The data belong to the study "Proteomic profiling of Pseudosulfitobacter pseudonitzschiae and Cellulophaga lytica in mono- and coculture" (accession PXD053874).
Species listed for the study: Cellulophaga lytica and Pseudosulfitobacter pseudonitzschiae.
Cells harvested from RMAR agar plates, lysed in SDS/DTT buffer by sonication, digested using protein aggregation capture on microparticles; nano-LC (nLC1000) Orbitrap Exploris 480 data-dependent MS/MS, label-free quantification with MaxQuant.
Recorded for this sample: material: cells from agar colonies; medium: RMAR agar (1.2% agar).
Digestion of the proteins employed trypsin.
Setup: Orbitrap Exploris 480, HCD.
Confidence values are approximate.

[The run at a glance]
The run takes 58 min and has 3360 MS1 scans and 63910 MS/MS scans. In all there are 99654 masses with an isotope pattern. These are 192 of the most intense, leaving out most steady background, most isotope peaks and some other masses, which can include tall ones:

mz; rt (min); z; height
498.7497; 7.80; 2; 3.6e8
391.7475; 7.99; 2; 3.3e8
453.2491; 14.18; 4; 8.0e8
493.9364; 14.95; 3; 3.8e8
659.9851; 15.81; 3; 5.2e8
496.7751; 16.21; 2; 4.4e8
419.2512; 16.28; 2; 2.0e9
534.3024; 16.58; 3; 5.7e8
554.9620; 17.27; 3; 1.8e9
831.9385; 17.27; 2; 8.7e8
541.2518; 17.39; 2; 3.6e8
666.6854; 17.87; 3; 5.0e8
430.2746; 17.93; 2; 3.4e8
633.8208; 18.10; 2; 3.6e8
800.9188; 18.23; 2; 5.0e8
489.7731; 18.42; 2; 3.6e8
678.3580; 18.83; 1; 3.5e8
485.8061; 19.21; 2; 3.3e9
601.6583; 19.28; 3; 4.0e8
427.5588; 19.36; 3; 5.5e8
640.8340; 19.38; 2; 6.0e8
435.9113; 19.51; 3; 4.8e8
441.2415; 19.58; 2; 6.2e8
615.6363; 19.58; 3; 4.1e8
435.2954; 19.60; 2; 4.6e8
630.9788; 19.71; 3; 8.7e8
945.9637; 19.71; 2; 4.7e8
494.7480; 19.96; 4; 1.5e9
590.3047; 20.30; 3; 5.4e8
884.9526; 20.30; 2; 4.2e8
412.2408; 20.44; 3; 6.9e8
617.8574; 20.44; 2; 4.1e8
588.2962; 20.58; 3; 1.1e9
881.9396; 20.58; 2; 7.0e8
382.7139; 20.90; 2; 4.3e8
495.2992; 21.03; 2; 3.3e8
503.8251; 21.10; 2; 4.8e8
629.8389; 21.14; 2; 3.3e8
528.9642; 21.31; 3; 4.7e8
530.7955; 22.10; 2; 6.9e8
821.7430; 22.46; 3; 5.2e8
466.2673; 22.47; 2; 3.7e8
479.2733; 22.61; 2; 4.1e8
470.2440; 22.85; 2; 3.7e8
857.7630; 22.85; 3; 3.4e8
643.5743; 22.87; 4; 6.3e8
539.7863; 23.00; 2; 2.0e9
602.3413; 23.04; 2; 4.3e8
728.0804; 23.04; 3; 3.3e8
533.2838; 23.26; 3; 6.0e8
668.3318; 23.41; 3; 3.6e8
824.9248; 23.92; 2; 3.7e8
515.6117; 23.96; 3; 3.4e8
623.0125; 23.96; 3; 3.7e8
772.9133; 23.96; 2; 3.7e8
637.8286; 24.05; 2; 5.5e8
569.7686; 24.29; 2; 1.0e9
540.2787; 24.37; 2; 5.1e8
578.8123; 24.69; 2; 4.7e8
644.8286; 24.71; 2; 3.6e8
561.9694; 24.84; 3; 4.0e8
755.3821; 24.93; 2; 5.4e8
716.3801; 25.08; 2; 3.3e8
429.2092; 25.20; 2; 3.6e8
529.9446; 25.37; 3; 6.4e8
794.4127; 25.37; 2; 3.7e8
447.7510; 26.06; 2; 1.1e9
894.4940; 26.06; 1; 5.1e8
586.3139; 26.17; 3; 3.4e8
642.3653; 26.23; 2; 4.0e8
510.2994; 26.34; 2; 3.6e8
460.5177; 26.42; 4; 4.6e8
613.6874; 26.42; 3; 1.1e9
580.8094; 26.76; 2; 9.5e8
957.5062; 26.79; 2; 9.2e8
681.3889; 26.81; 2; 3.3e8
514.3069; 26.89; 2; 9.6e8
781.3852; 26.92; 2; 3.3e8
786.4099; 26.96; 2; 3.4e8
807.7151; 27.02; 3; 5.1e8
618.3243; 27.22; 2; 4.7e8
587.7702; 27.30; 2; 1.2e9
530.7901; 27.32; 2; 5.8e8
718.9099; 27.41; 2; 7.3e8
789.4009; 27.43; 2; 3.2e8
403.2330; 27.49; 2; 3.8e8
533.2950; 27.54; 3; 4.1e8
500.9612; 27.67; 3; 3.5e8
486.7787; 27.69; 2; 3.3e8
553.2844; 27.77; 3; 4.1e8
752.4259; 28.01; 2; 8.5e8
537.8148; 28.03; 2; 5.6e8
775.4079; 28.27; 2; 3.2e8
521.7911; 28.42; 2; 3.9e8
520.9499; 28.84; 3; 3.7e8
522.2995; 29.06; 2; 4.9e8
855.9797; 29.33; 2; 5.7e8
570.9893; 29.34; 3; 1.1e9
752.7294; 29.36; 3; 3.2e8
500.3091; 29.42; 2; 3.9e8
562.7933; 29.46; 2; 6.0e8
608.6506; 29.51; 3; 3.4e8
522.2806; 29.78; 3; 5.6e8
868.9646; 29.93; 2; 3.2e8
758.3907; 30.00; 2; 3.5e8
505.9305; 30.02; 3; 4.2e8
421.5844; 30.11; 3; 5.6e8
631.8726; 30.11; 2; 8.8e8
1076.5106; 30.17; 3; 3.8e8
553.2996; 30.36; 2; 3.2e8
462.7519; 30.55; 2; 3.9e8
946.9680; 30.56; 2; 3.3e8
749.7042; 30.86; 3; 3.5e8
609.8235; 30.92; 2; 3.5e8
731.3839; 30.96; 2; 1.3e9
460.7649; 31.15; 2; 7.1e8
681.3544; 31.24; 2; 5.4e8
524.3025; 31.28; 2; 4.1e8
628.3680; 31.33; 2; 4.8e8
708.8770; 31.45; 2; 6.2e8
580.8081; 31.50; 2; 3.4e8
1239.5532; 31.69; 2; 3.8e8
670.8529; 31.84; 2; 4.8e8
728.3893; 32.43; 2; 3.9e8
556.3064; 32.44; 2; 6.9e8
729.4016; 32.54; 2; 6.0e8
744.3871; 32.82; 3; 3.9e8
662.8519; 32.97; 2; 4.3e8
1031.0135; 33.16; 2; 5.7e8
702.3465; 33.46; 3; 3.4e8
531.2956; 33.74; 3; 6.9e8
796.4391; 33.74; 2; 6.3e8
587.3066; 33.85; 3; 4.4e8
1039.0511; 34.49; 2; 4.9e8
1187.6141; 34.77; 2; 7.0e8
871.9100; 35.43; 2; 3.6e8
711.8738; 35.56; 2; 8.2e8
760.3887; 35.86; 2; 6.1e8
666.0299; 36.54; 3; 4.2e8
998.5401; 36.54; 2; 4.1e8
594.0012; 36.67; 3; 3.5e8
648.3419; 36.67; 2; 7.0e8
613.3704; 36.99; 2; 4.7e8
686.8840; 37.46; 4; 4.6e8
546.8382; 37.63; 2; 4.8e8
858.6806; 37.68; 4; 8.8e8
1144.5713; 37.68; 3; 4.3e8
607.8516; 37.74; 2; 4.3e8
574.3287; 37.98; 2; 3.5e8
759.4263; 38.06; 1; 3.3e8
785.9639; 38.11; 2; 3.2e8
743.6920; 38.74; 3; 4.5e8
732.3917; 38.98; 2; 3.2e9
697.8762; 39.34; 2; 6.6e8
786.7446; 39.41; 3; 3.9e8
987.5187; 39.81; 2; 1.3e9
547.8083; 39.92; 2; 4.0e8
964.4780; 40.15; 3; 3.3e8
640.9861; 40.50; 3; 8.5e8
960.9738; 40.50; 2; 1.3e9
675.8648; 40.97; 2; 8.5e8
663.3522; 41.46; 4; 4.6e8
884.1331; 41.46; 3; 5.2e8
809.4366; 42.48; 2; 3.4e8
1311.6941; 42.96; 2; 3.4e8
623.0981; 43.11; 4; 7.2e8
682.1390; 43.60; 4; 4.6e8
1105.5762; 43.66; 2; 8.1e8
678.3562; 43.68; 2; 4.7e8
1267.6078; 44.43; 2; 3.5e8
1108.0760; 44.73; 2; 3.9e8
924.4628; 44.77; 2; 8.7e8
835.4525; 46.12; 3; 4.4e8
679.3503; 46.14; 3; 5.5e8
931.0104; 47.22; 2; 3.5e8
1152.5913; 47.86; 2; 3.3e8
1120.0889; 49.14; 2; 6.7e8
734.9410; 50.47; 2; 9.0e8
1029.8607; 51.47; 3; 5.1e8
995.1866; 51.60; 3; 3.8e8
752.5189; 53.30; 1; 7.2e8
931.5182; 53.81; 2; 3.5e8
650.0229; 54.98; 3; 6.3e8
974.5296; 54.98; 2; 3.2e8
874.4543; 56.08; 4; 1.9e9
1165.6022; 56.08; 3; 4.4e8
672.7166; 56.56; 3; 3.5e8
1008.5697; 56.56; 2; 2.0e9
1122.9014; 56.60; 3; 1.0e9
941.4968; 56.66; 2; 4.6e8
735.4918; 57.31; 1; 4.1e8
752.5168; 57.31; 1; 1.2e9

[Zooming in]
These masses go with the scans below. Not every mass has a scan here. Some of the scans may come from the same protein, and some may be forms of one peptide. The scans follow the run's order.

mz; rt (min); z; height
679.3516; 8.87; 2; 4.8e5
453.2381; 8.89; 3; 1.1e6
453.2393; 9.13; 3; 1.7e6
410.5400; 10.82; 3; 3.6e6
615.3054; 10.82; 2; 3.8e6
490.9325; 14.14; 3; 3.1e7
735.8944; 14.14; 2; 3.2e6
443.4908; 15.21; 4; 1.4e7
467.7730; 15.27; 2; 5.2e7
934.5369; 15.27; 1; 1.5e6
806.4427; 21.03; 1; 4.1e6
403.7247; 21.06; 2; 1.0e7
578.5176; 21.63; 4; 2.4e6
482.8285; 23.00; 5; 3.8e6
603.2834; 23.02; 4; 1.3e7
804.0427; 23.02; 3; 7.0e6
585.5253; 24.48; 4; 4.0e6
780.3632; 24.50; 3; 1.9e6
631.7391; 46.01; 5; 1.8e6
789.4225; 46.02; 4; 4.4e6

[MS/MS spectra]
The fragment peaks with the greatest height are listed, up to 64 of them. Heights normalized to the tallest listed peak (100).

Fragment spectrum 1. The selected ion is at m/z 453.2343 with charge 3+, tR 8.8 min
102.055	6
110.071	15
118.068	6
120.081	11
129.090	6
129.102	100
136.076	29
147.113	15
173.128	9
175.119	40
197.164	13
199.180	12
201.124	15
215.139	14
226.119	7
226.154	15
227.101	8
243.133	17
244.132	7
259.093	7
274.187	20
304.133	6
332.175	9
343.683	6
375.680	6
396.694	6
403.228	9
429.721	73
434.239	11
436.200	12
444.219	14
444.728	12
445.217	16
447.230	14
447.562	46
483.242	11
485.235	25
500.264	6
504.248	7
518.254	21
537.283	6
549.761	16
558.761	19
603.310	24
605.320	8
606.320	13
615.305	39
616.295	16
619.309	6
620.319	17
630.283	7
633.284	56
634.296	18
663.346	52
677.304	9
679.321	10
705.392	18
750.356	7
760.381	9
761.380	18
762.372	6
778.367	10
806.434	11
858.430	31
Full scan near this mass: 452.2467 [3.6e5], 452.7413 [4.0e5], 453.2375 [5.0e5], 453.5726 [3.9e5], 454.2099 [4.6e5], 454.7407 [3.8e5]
Assignments: y(1) = 175.119 | y(2) = 274.187 | y(3) = 403.228 | y(4) = 518.254 | y(5) = 633.284 | y(6) = 761.380 | y(7) = 858.430 | y(7)²⁺ = 429.721 | y(9)²⁺ = 558.761 | y(10)²⁺ = 615.305 | b(4) = 500.264 | y(8)-H2O²⁺ = 485.235 | y(9)-H2O²⁺ = 549.761 | b(4)-NH3 = 483.242 | p-H2O³⁺ = 447.230 | p-NH3³⁺ = 447.562 | internal-IE-CO = 215.139 | internal-PK = 226.154 | internal-EP = 227.101 | internal-IE = 243.133 | internal-EE = 259.093 | imm. E = 102.055
Best hit: KIEEPKDDEVR
Reliability: probable
Source protein: L-threonine 3-dehydrogenase (Celly_0408, F0RIB7)

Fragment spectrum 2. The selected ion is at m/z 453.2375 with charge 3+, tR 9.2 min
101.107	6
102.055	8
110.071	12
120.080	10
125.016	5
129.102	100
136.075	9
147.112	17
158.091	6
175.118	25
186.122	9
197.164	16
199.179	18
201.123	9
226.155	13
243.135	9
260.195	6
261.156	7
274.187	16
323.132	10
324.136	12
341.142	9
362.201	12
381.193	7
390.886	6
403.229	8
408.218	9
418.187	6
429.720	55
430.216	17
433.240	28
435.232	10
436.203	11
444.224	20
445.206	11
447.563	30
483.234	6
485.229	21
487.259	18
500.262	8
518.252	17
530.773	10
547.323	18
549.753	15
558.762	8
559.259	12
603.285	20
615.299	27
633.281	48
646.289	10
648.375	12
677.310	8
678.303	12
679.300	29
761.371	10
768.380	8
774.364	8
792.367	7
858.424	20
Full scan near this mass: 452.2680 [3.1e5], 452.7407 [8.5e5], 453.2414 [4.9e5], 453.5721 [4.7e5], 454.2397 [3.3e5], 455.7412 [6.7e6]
The same precursor as scan 1 and at about the same time. Shared peaks include that scan's y(3), y(4), y(5), y(6), y(7), y(7)²⁺, y(9)²⁺ and y(10)²⁺.
Assignments: y(1) = 175.118 | y(2) = 274.187 | y(3) = 403.229 | y(4) = 518.252 | y(5) = 633.281 | y(6) = 761.371 | y(6)²⁺ = 381.193 | y(7) = 858.424 | y(7)²⁺ = 429.720 | y(9)²⁺ = 558.762 | y(10)²⁺ = 615.299 | b(4) = 500.262 | y(1)-NH3 = 158.091 | y(8)-H2O²⁺ = 485.229 | y(9)-H2O²⁺ = 549.753 | a(1) = 101.107 | p-NH3³⁺ = 447.563 | imm. E = 102.055
Best hit: KIEEPKDDEVR
Reliability: secure
Source protein: L-threonine 3-dehydrogenase (Celly_0408, F0RIB7)

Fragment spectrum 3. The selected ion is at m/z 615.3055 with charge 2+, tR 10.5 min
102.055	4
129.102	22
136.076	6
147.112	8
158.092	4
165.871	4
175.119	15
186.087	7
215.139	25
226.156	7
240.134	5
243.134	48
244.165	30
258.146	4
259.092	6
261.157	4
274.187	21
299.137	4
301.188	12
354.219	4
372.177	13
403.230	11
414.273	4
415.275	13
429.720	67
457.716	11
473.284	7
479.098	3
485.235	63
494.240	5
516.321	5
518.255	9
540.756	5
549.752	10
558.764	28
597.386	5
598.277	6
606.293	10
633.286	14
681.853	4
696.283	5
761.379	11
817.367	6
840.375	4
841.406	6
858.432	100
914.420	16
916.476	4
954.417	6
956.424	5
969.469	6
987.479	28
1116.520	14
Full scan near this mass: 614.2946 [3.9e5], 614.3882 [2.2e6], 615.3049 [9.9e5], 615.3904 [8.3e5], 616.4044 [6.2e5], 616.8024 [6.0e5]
Compared with scan 1, the neutral mass is about 128.08 Da lighter. Recurring here: scan 1's y(2), y(3), y(4), y(5), y(6), y(7), y(7)²⁺ and y(9)²⁺. Moved by the same mass: scan 1's b(4) to 372.177 (b(3) here).
Assignments: y(1) = 175.119 | y(2) = 274.187 | y(3) = 403.230 | y(4) = 518.255 | y(5) = 633.286 | y(6) = 761.379 | y(7) = 858.432 | y(7)²⁺ = 429.720 | y(8) = 987.479 | y(8)²⁺ = 494.240 | y(9) = 1116.520 | y(9)²⁺ = 558.764 | b(2) = 243.134 | b(3) = 372.177 | b(8) = 956.424 | y(1)-NH3 = 158.092 | y(7)-NH3 = 841.406 | y(8)-H2O = 969.469 | y(8)-H2O²⁺ = 485.235 | y(9)-H2O²⁺ = 549.752 | a(2) = 215.139 | p-H2O²⁺ = 606.293 | internal-PK = 226.156 | internal-EE = 259.092 | imm. E = 102.055
Best hit: IEEPKDDEVR
Reliability: secure
Source protein: L-threonine 3-dehydrogenase (Celly_0408, F0RIB7)

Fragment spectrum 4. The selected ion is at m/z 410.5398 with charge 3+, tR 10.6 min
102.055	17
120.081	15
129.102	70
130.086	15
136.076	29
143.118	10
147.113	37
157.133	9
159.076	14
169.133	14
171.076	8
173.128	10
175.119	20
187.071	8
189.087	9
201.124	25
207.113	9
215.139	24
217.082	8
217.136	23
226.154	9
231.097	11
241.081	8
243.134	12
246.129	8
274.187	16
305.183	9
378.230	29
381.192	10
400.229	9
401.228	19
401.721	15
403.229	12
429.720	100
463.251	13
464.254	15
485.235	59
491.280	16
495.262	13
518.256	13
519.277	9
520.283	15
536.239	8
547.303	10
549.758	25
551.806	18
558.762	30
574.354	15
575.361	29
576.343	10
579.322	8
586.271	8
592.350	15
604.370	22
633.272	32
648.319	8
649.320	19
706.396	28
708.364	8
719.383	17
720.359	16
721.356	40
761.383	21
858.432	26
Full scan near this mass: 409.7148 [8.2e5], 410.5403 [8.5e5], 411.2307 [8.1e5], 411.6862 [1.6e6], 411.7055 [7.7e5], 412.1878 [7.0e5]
The same neutral mass as scan 3, in a different charge state and at about the same time. Shared peaks include that scan's y(1), y(2), y(3), y(4), y(6), y(7), y(7)²⁺ and y(9)²⁺.
Assignments: y(1) = 175.119 | y(2) = 274.187 | y(3) = 403.229 | y(4) = 518.256 | y(6) = 761.383 | y(6)²⁺ = 381.192 | y(7) = 858.432 | y(7)²⁺ = 429.720 | y(9)²⁺ = 558.762 | b(2) = 243.134 | y(8)-H2O²⁺ = 485.235 | y(9)-H2O²⁺ = 549.758 | a(2) = 215.139 | imm. E = 102.055
Best hit: IEEPKDDEVR
Reliability: secure
Source protein: L-threonine 3-dehydrogenase (Celly_0408, F0RIB7)

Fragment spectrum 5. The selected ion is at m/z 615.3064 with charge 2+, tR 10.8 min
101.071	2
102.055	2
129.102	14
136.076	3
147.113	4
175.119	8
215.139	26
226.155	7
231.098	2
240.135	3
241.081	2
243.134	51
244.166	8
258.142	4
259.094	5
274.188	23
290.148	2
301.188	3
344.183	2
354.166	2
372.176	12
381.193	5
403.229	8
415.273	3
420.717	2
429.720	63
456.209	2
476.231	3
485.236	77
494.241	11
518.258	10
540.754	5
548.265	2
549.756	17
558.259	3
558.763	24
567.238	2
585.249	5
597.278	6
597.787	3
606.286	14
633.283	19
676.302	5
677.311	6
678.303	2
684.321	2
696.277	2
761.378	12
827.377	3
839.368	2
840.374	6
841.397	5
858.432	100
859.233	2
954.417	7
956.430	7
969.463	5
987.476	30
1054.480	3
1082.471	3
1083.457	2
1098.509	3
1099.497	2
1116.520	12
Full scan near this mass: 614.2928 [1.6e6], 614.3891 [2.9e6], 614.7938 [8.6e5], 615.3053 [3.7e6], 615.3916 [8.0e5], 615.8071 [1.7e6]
Same neutral mass as scan 4, at another charge and at about the same time. The peaks in common include scan 4's y(2), y(3), y(4), y(6), y(6)²⁺, y(7), y(7)²⁺ and y(9)²⁺.
Assignments: y(1) = 175.119 | y(2) = 274.188 | y(3) = 403.229 | y(4) = 518.258 | y(5) = 633.283 | y(6) = 761.378 | y(6)²⁺ = 381.193 | y(7) = 858.432 | y(7)²⁺ = 429.720 | y(8) = 987.476 | y(8)²⁺ = 494.241 | y(9) = 1116.520 | y(9)²⁺ = 558.763 | b(2) = 243.134 | b(3) = 372.176 | b(7) = 827.377 | b(8) = 956.430 | y(7)-H2O²⁺ = 420.717 | y(8)-H2O = 969.463 | y(8)-H2O²⁺ = 485.236 | y(9)-H2O = 1098.509 | y(9)-NH3 = 1099.497 | y(9)-H2O²⁺ = 549.756 | b(3)-H2O = 354.166 | a(2) = 215.139 | a(3) = 344.183 | internal-PK = 226.155 | internal-EE-CO = 231.098 | internal-EE-H2O = 241.081 | internal-EE = 259.094 | internal-PKDD = 456.209 | internal-PKDDE = 585.249 | internal-PKDDEV = 684.321 | imm. E = 102.055
Best hit: IEEPKDDEVR
Reliability: secure
Source protein: L-threonine 3-dehydrogenase (Celly_0408, F0RIB7)

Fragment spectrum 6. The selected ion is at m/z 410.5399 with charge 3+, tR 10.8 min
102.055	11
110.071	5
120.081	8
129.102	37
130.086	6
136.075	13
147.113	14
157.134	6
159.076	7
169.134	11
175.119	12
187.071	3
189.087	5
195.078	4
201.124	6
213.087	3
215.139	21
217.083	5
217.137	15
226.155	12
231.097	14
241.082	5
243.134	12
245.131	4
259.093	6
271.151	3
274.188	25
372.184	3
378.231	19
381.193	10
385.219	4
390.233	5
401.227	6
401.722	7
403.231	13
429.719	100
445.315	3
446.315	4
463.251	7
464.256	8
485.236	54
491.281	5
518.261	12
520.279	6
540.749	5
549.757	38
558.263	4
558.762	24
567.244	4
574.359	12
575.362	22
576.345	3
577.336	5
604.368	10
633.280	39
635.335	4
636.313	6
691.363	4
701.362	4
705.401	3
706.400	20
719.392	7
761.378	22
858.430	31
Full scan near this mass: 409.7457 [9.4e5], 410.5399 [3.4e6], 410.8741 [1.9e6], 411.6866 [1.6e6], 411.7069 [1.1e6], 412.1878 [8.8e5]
Same precursor as scan 4 and at about the same time. The peaks in common include scan 4's y(2), y(3), y(4), y(6), y(6)²⁺, y(7), y(7)²⁺ and y(9)²⁺.
Assignments: y(1) = 175.119 | y(2) = 274.188 | y(3) = 403.231 | y(4) = 518.261 | y(5) = 633.280 | y(6) = 761.378 | y(6)²⁺ = 381.193 | y(7) = 858.430 | y(7)²⁺ = 429.719 | y(9)²⁺ = 558.762 | b(2) = 243.134 | y(3)-H2O = 385.219 | y(8)-H2O²⁺ = 485.236 | y(9)-H2O²⁺ = 549.757 | a(2) = 215.139 | internal-PK = 226.155 | internal-EE-CO = 231.097 | internal-EE-H2O = 241.082 | internal-EE = 259.093 | imm. E = 102.055
Best hit: IEEPKDDEVR
Reliability: secure
Source protein: L-threonine 3-dehydrogenase (Celly_0408, F0RIB7)

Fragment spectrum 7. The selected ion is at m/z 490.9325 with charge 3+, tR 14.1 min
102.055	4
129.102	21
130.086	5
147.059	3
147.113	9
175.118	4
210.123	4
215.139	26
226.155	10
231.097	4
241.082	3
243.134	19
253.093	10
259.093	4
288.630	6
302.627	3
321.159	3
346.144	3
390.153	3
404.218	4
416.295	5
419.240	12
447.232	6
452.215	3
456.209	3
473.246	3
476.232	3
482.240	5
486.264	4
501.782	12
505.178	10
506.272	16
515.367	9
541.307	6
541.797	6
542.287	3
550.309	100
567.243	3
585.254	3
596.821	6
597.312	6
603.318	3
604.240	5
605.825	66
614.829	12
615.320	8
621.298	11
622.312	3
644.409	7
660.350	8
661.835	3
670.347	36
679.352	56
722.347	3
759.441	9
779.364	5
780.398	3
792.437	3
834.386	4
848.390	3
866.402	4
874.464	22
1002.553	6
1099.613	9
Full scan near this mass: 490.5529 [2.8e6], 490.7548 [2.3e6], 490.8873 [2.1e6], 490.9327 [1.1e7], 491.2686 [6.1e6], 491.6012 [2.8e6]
Compared with scan 5, the neutral mass is about 241.18 Da heavier. Recurring here: that scan's b(2). Moved by the same mass: scan 5's y(1) to 416.295 (y(3) here), y(2) to 515.367 (y(4) here), y(3) to 644.409 (y(5) here), y(4) to 759.441 (y(6) here), y(5) to 874.464 (y(7) here).
Assignments: y(1) = 147.113 | y(3) = 416.295 | y(4) = 515.367 | y(5) = 644.409 | y(6) = 759.441 | y(7) = 874.464 | y(8) = 1002.553 | y(8)²⁺ = 501.782 | y(9) = 1099.613 | y(9)²⁺ = 550.309 | y(10)²⁺ = 614.829 | y(11)²⁺ = 679.352 | b(2) = 243.134 | y(1)-H2O = 129.102 | y(1)-NH3 = 130.086 | y(9)-H2O²⁺ = 541.307 | y(9)-NH3²⁺ = 541.797 | y(10)-H2O²⁺ = 605.825 | y(11)-H2O²⁺ = 670.347 | a(2) = 215.139 | internal-PK = 226.155 | internal-EE-CO = 231.097 | internal-EE-H2O = 241.082 | internal-EE = 259.093 | internal-PKDD = 456.209 | internal-PKDDE = 585.254 | imm. E = 102.055
Best hit: IEEPKDDEVRIK
Reliability: secure
Source protein: L-threonine 3-dehydrogenase (Celly_0408, F0RIB7)

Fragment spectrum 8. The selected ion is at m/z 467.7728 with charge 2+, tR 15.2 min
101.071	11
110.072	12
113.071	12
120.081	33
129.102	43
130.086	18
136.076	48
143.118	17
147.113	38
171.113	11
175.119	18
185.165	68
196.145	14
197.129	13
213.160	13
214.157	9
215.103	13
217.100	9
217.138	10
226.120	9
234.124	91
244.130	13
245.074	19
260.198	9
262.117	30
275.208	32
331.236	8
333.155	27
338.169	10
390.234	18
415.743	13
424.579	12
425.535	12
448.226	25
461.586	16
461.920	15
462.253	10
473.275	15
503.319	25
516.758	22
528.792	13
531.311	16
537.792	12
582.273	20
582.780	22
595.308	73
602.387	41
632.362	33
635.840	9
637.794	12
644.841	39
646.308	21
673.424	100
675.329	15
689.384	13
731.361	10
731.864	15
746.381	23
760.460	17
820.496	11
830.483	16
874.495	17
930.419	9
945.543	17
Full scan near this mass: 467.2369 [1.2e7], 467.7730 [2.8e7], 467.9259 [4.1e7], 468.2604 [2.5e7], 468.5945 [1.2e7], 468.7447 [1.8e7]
Assignments: y(1) = 147.113 | y(2) = 275.208 | y(3) = 390.234 | y(4) = 503.319 | y(5) = 602.387 | y(6) = 673.424 | y(7) = 820.496 | b(2) = 262.117 | b(3) = 333.155 | y(1)-H2O = 129.102 | y(1)-NH3 = 130.086 | a(2) = 234.124 | imm. F = 120.081
Best hit: NFAVIDKK
Reliability: secure
Source protein: L-threonine 3-dehydrogenase (Celly_0408, F0RIB7)
Probably mixed in: IVDEANKTAEALK (3+, m/z 467.93): b(2) = 213.160 | y(2) = 260.198 | y(3) = 331.236 | y(5) = 531.311 | y(6) = 632.362 | y(7) = 760.460 | y(8) = 874.495

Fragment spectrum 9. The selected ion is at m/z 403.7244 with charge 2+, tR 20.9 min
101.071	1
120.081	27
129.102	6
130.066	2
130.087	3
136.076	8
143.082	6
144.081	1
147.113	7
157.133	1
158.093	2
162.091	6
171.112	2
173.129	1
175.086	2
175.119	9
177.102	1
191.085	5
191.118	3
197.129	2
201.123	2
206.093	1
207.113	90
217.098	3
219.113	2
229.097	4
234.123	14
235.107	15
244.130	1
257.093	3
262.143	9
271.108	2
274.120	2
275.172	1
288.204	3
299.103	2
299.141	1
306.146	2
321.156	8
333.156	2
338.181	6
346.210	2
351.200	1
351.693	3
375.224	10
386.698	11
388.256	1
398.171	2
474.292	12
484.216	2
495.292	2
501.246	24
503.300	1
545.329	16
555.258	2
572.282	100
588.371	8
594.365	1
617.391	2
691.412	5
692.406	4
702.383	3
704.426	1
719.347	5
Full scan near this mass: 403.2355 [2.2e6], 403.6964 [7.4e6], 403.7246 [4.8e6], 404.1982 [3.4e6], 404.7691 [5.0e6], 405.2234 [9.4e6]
Against scan 8, the neutral mass is about 128.10 Da lighter. The peaks in common include scan 8's b(3) and y(1). Shifted by that mass: scan 8's y(4) to 375.224 (y(3) here), y(5) to 474.292 (y(4) here), y(6) to 545.329 (y(5) here).
Assignments: y(1) = 147.113 | y(3) = 375.224 | y(4) = 474.292 | y(5) = 545.329 | b(3) = 333.156 | y(1)-H2O = 129.102 | y(1)-NH3 = 130.087 | y(2)-H2O = 244.130 | a(2) = 234.123 | imm. F = 120.081
Best hit: NFAVIDK
Reliability: probable
Source protein: L-threonine 3-dehydrogenase (Celly_0408, F0RIB7)

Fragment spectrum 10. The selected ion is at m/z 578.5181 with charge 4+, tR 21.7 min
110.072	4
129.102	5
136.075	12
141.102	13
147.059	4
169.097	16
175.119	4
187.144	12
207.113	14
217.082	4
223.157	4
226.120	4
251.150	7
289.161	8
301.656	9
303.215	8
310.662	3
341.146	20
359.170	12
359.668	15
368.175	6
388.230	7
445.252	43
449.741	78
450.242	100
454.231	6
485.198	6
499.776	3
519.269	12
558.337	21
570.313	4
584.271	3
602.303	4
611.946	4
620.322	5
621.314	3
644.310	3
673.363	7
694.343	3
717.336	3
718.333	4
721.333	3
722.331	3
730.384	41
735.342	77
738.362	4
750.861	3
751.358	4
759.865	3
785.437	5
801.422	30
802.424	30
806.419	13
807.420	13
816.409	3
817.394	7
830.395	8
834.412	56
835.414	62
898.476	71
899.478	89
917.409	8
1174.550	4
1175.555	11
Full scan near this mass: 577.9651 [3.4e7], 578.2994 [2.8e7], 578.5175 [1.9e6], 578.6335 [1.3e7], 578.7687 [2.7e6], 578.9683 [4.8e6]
Assignments: y(1) = 175.119 | y(2) = 303.215 | y(10)²⁺ = 644.310 | y(12)²⁺ = 751.358 | y(14)²⁺ = 830.395 | y(15)²⁺ = 917.409 | y(15)³⁺ = 611.946 | a(2) = 207.113 | imm. H = 110.072 | imm. Y = 136.075
Best hit: AYSGVC[+71.0371]GTDVHIYHGMMDKR
Reliability: outside chance
Source protein: L-threonine 3-dehydrogenase (Celly_0408, F0RIB7), if the peptide is right

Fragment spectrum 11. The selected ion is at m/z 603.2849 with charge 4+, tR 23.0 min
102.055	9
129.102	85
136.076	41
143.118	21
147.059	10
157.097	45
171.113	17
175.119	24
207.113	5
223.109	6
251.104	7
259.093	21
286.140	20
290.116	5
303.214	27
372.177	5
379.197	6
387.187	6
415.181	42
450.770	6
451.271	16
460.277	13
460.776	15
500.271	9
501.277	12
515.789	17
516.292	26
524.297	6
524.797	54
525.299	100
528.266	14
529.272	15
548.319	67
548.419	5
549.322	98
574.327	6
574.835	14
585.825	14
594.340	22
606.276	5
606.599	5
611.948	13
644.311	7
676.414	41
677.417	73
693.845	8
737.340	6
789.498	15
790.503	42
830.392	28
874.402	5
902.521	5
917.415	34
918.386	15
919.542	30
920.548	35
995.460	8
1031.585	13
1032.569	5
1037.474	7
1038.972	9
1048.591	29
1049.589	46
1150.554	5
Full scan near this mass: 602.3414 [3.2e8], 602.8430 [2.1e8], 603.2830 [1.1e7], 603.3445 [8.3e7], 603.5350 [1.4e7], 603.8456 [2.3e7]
Assignments: y(1) = 175.119 | y(2) = 303.214 | y(6) = 737.340 | y(7) = 874.402 | y(8) = 1037.474 | y(9) = 1150.554 | y(10)²⁺ = 644.311 | y(11)²⁺ = 693.845 | y(14)²⁺ = 830.392 | y(15)²⁺ = 917.415 | y(15)³⁺ = 611.948 | y(17)²⁺ = 995.460 | y(18)²⁺ = 1038.972 | b(2) = 171.113 | a(2) = 143.118 | imm. Y = 136.076
Best hit: VAYSGVC[+71.0371]GTDVHIYHGMMDKR
Reliability: probable
Source protein: L-threonine 3-dehydrogenase (Celly_0408, F0RIB7)
Probably mixed in: GVEEIKPYLR (2+, m/z 602.34): b(2) = 157.097 | b(3) = 286.140 | b(4) = 415.181 | y(3) = 451.271 | b(5) = 528.266 | y(4) = 548.319 | y(5) = 676.414 | y(6) = 789.498

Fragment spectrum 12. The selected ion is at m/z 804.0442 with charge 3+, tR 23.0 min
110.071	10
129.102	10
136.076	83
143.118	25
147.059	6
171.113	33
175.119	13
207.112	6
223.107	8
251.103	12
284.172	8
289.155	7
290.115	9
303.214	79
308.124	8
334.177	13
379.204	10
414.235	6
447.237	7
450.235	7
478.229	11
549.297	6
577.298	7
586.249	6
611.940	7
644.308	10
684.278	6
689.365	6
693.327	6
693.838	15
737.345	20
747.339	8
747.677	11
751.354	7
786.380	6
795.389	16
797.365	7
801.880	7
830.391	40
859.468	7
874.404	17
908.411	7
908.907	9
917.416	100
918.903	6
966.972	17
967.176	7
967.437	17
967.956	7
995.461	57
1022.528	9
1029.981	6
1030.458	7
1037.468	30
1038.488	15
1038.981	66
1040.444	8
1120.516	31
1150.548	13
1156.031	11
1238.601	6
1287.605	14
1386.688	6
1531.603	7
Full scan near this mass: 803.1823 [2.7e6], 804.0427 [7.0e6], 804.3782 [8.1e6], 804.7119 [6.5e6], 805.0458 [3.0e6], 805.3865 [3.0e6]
Same neutral mass as scan 11, in a different charge state and at about the same time. The peaks in common include scan 11's y(8), y(9), y(10)²⁺, y(11)²⁺, y(14)²⁺, y(15)²⁺, y(17)²⁺ and y(18)²⁺.
Assignments: y(1) = 175.119 | y(2) = 303.214 | y(6) = 737.345 | y(7) = 874.404 | y(8) = 1037.468 | y(9) = 1150.548 | y(10) = 1287.605 | y(10)²⁺ = 644.308 | y(11) = 1386.688 | y(11)²⁺ = 693.838 | y(13)²⁺ = 801.880 | y(14)²⁺ = 830.391 | y(15)²⁺ = 917.416 | y(17)²⁺ = 995.461 | y(18)²⁺ = 1038.981 | y(19)²⁺ = 1120.516 | y(19)³⁺ = 747.339 | y(20)²⁺ = 1156.031 | b(2) = 171.113 | b(3) = 334.177 | b(5) = 478.229 | b(6) = 577.298 | y(15)-H2O²⁺ = 908.411 | y(15)-NH3²⁺ = 908.907 | y(18)-NH3²⁺ = 1030.458 | a(2) = 143.118 | a(5) = 450.235 | internal-YS-CO = 223.107 | internal-YS = 251.103 | internal-YSG-H2O = 290.115 | internal-YSG = 308.124 | imm. H = 110.071 | imm. Y = 136.076 | y(19)³⁺ iso1 = 747.677
Best hit: VAYSGVC[+71.0371]GTDVHIYHGMMDKR
Reliability: probable
Source protein: L-threonine 3-dehydrogenase (Celly_0408, F0RIB7)

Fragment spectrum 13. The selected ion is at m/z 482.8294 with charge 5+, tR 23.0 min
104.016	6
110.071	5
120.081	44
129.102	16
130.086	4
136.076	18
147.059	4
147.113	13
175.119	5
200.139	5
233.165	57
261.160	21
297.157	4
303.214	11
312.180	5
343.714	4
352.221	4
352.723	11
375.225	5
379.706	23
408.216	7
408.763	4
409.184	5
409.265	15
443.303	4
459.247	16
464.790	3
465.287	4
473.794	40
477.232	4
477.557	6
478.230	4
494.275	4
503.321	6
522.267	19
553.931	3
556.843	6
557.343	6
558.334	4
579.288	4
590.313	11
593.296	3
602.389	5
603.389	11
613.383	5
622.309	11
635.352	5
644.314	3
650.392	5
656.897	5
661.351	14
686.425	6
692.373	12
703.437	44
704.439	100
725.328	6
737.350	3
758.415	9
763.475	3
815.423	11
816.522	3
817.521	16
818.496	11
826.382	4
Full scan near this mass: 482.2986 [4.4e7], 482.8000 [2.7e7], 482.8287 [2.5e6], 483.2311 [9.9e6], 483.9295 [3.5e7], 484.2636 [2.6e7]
Same neutral mass as scan 11, in a different charge state and at about the same time. The peaks in common include scan 11's y(1), y(2), y(6) and y(10)²⁺.
Assignments: y(1) = 175.119 | y(2) = 303.214 | y(6) = 737.350 | y(10)²⁺ = 644.314 | y(14)³⁺ = 553.931 | b(5) = 478.230 | imm. H = 110.071 | imm. Y = 136.076
Best hit: VAYSGVC[+71.0371]GTDVHIYHGMMDKR
Reliability: probable
Source protein: L-threonine 3-dehydrogenase (Celly_0408, F0RIB7)
Probably mixed in: FLTVKLDK (2+, m/z 482.30): y(1) = 147.113 | b(2) = 261.160 | y(3) = 375.225 | y(4) = 503.321 | y(5) = 602.389 | y(6) = 703.437 | y(7) = 816.522

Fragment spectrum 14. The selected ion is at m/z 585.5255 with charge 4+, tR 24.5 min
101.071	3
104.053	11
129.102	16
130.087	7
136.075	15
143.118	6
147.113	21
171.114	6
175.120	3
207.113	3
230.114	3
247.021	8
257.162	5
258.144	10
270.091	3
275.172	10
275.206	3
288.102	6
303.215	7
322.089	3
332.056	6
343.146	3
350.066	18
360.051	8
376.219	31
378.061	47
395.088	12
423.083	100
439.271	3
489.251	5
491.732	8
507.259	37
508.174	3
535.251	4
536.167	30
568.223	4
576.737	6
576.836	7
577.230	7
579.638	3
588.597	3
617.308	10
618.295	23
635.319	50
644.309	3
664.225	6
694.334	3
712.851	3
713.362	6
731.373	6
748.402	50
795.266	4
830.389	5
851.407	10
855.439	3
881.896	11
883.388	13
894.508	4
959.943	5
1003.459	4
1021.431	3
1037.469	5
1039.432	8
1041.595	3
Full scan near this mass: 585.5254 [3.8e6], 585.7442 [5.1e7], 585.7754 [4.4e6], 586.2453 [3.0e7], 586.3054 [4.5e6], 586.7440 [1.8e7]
Relative to scan 11, this peptide measures about 71.04 Da lighter. Shared peaks include scan 11's b(2), y(1), y(2), y(8) and y(10)²⁺. Moved by the same mass, divided by the ion's charge: scan 11's y(15)²⁺ to 881.896, y(17)²⁺ to 959.943, y(18)²⁺ to 1003.459.
Assignments: y(1) = 175.120 | y(2) = 303.215 | y(8) = 1037.469 | y(10)²⁺ = 644.309 | y(15)²⁺ = 881.896 | y(17)²⁺ = 959.943 | y(18)²⁺ = 1003.459 | b(2) = 171.114 | b(16)²⁺ = 830.389 | a(2) = 143.118 | imm. M = 104.053 | imm. Y = 136.075
Best hit: VAYSGVCGTDVHIYHGMMDKR
Reliability: probable
Source protein: L-threonine 3-dehydrogenase (Celly_0408, F0RIB7)

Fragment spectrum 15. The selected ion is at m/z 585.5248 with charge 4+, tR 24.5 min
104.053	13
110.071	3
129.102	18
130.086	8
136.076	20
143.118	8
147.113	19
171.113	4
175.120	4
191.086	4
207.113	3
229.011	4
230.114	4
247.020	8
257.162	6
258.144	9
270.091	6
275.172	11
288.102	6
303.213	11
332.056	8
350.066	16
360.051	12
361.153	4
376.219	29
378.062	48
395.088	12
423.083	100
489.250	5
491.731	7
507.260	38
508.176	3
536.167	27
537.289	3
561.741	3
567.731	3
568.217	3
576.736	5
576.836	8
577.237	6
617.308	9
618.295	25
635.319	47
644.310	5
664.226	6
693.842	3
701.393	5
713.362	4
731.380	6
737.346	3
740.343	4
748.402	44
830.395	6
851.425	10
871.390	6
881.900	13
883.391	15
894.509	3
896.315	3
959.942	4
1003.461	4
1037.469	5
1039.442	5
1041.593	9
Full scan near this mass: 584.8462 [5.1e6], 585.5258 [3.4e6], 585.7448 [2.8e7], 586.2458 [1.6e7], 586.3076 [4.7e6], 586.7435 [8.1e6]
Same precursor as scan 14 and at about the same time. Recurring here: that scan's b(2), y(1), y(2), y(8), y(10)²⁺, y(15)²⁺, y(17)²⁺ and y(18)²⁺.
Assignments: y(1) = 175.120 | y(2) = 303.213 | y(6) = 737.346 | y(8) = 1037.469 | y(10)²⁺ = 644.310 | y(11)²⁺ = 693.842 | y(15)²⁺ = 881.900 | y(17)²⁺ = 959.942 | y(18)²⁺ = 1003.461 | b(2) = 171.113 | a(2) = 143.118 | imm. M = 104.053 | imm. H = 110.071 | imm. Y = 136.076
Best hit: VAYSGVCGTDVHIYHGMMDKR
Reliability: probable
Source protein: L-threonine 3-dehydrogenase (Celly_0408, F0RIB7)

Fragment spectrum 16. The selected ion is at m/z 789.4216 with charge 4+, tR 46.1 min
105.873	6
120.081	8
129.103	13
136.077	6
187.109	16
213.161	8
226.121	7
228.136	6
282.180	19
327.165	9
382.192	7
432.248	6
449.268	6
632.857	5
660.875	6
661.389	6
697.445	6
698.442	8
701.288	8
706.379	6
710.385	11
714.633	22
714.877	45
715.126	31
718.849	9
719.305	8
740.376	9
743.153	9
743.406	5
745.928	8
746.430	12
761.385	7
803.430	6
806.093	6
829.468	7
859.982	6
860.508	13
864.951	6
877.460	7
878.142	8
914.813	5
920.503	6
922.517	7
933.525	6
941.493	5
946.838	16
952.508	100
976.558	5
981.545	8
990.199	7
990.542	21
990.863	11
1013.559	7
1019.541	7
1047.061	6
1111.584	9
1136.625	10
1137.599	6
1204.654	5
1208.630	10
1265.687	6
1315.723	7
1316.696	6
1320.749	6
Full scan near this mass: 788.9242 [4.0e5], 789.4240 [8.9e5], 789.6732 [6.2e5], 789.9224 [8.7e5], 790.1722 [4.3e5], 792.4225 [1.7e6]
Assignments: y(14)²⁺ = 745.928 | y(15)²⁺ = 803.430 | y(16)²⁺ = 859.982 | y(19)²⁺ = 981.545 | y(20)²⁺ = 1047.061 | y(21)²⁺ = 1111.584 | y(23)²⁺ = 1208.630 | y(23)³⁺ = 806.093 | y(25)³⁺ = 877.460 | y(27)³⁺ = 952.508 | y(27)⁴⁺ = 714.633 | y(28)³⁺ = 990.199 | b(2) = 187.109 | b(9) = 933.525 | b(27)³⁺ = 941.493 | y(1)-H2O = 129.103 | b(3)-H2O = 282.180 | imm. F = 120.081 | y(14)²⁺ iso1 = 746.430 | y(28)³⁺ iso1 = 990.542
Best hit: VSIPQTIGHEMSGVIDVVGKNVTNFKAGEK
Reliability: probable
Source protein: L-threonine 3-dehydrogenase (Celly_0408, F0RIB7)

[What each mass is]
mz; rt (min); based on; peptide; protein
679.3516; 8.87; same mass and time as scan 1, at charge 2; KIEEPKDDEVR; L-threonine 3-dehydrogenase (F0RIB7)
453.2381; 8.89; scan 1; KIEEPKDDEVR; L-threonine 3-dehydrogenase (F0RIB7)
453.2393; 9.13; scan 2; KIEEPKDDEVR; L-threonine 3-dehydrogenase (F0RIB7)
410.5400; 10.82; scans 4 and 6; IEEPKDDEVR; L-threonine 3-dehydrogenase (F0RIB7)
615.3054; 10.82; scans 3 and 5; IEEPKDDEVR; L-threonine 3-dehydrogenase (F0RIB7)
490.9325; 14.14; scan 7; IEEPKDDEVRIK; L-threonine 3-dehydrogenase (F0RIB7)
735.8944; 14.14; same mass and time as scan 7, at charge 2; IEEPKDDEVRIK; L-threonine 3-dehydrogenase (F0RIB7)
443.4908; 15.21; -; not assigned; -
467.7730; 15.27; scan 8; NFAVIDKK; L-threonine 3-dehydrogenase (F0RIB7)
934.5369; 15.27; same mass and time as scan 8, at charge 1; NFAVIDKK; L-threonine 3-dehydrogenase (F0RIB7)
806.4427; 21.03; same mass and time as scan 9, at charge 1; NFAVIDK; L-threonine 3-dehydrogenase (F0RIB7)
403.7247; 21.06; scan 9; NFAVIDK; L-threonine 3-dehydrogenase (F0RIB7)
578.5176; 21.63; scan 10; AYSGVC[+71.0371]GTDVHIYHGMMDKR (only a guess); L-threonine 3-dehydrogenase (F0RIB7), if the peptide is right
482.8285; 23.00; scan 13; VAYSGVC[+71.0371]GTDVHIYHGMMDKR; L-threonine 3-dehydrogenase (F0RIB7)
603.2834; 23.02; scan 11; VAYSGVC[+71.0371]GTDVHIYHGMMDKR; L-threonine 3-dehydrogenase (F0RIB7)
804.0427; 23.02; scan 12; VAYSGVC[+71.0371]GTDVHIYHGMMDKR; L-threonine 3-dehydrogenase (F0RIB7)
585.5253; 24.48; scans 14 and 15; VAYSGVCGTDVHIYHGMMDKR; L-threonine 3-dehydrogenase (F0RIB7)
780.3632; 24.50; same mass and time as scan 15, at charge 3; VAYSGVCGTDVHIYHGMMDKR; L-threonine 3-dehydrogenase (F0RIB7)
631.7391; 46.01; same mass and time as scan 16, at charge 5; VSIPQTIGHEMSGVIDVVGKNVTNFKAGEK; L-threonine 3-dehydrogenase (F0RIB7)
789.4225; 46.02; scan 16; VSIPQTIGHEMSGVIDVVGKNVTNFKAGEK; L-threonine 3-dehydrogenase (F0RIB7)

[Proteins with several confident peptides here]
- Scans 1, 2, 3, 4, 5, 6, 7, 8, 9, 11, 12, 13, 14, 15 and 16: 7 peptides of L-threonine 3-dehydrogenase (Celly_0408, F0RIB7). These scans cover residues 11-81 of its 338 residues. Scan 10 may belong here too.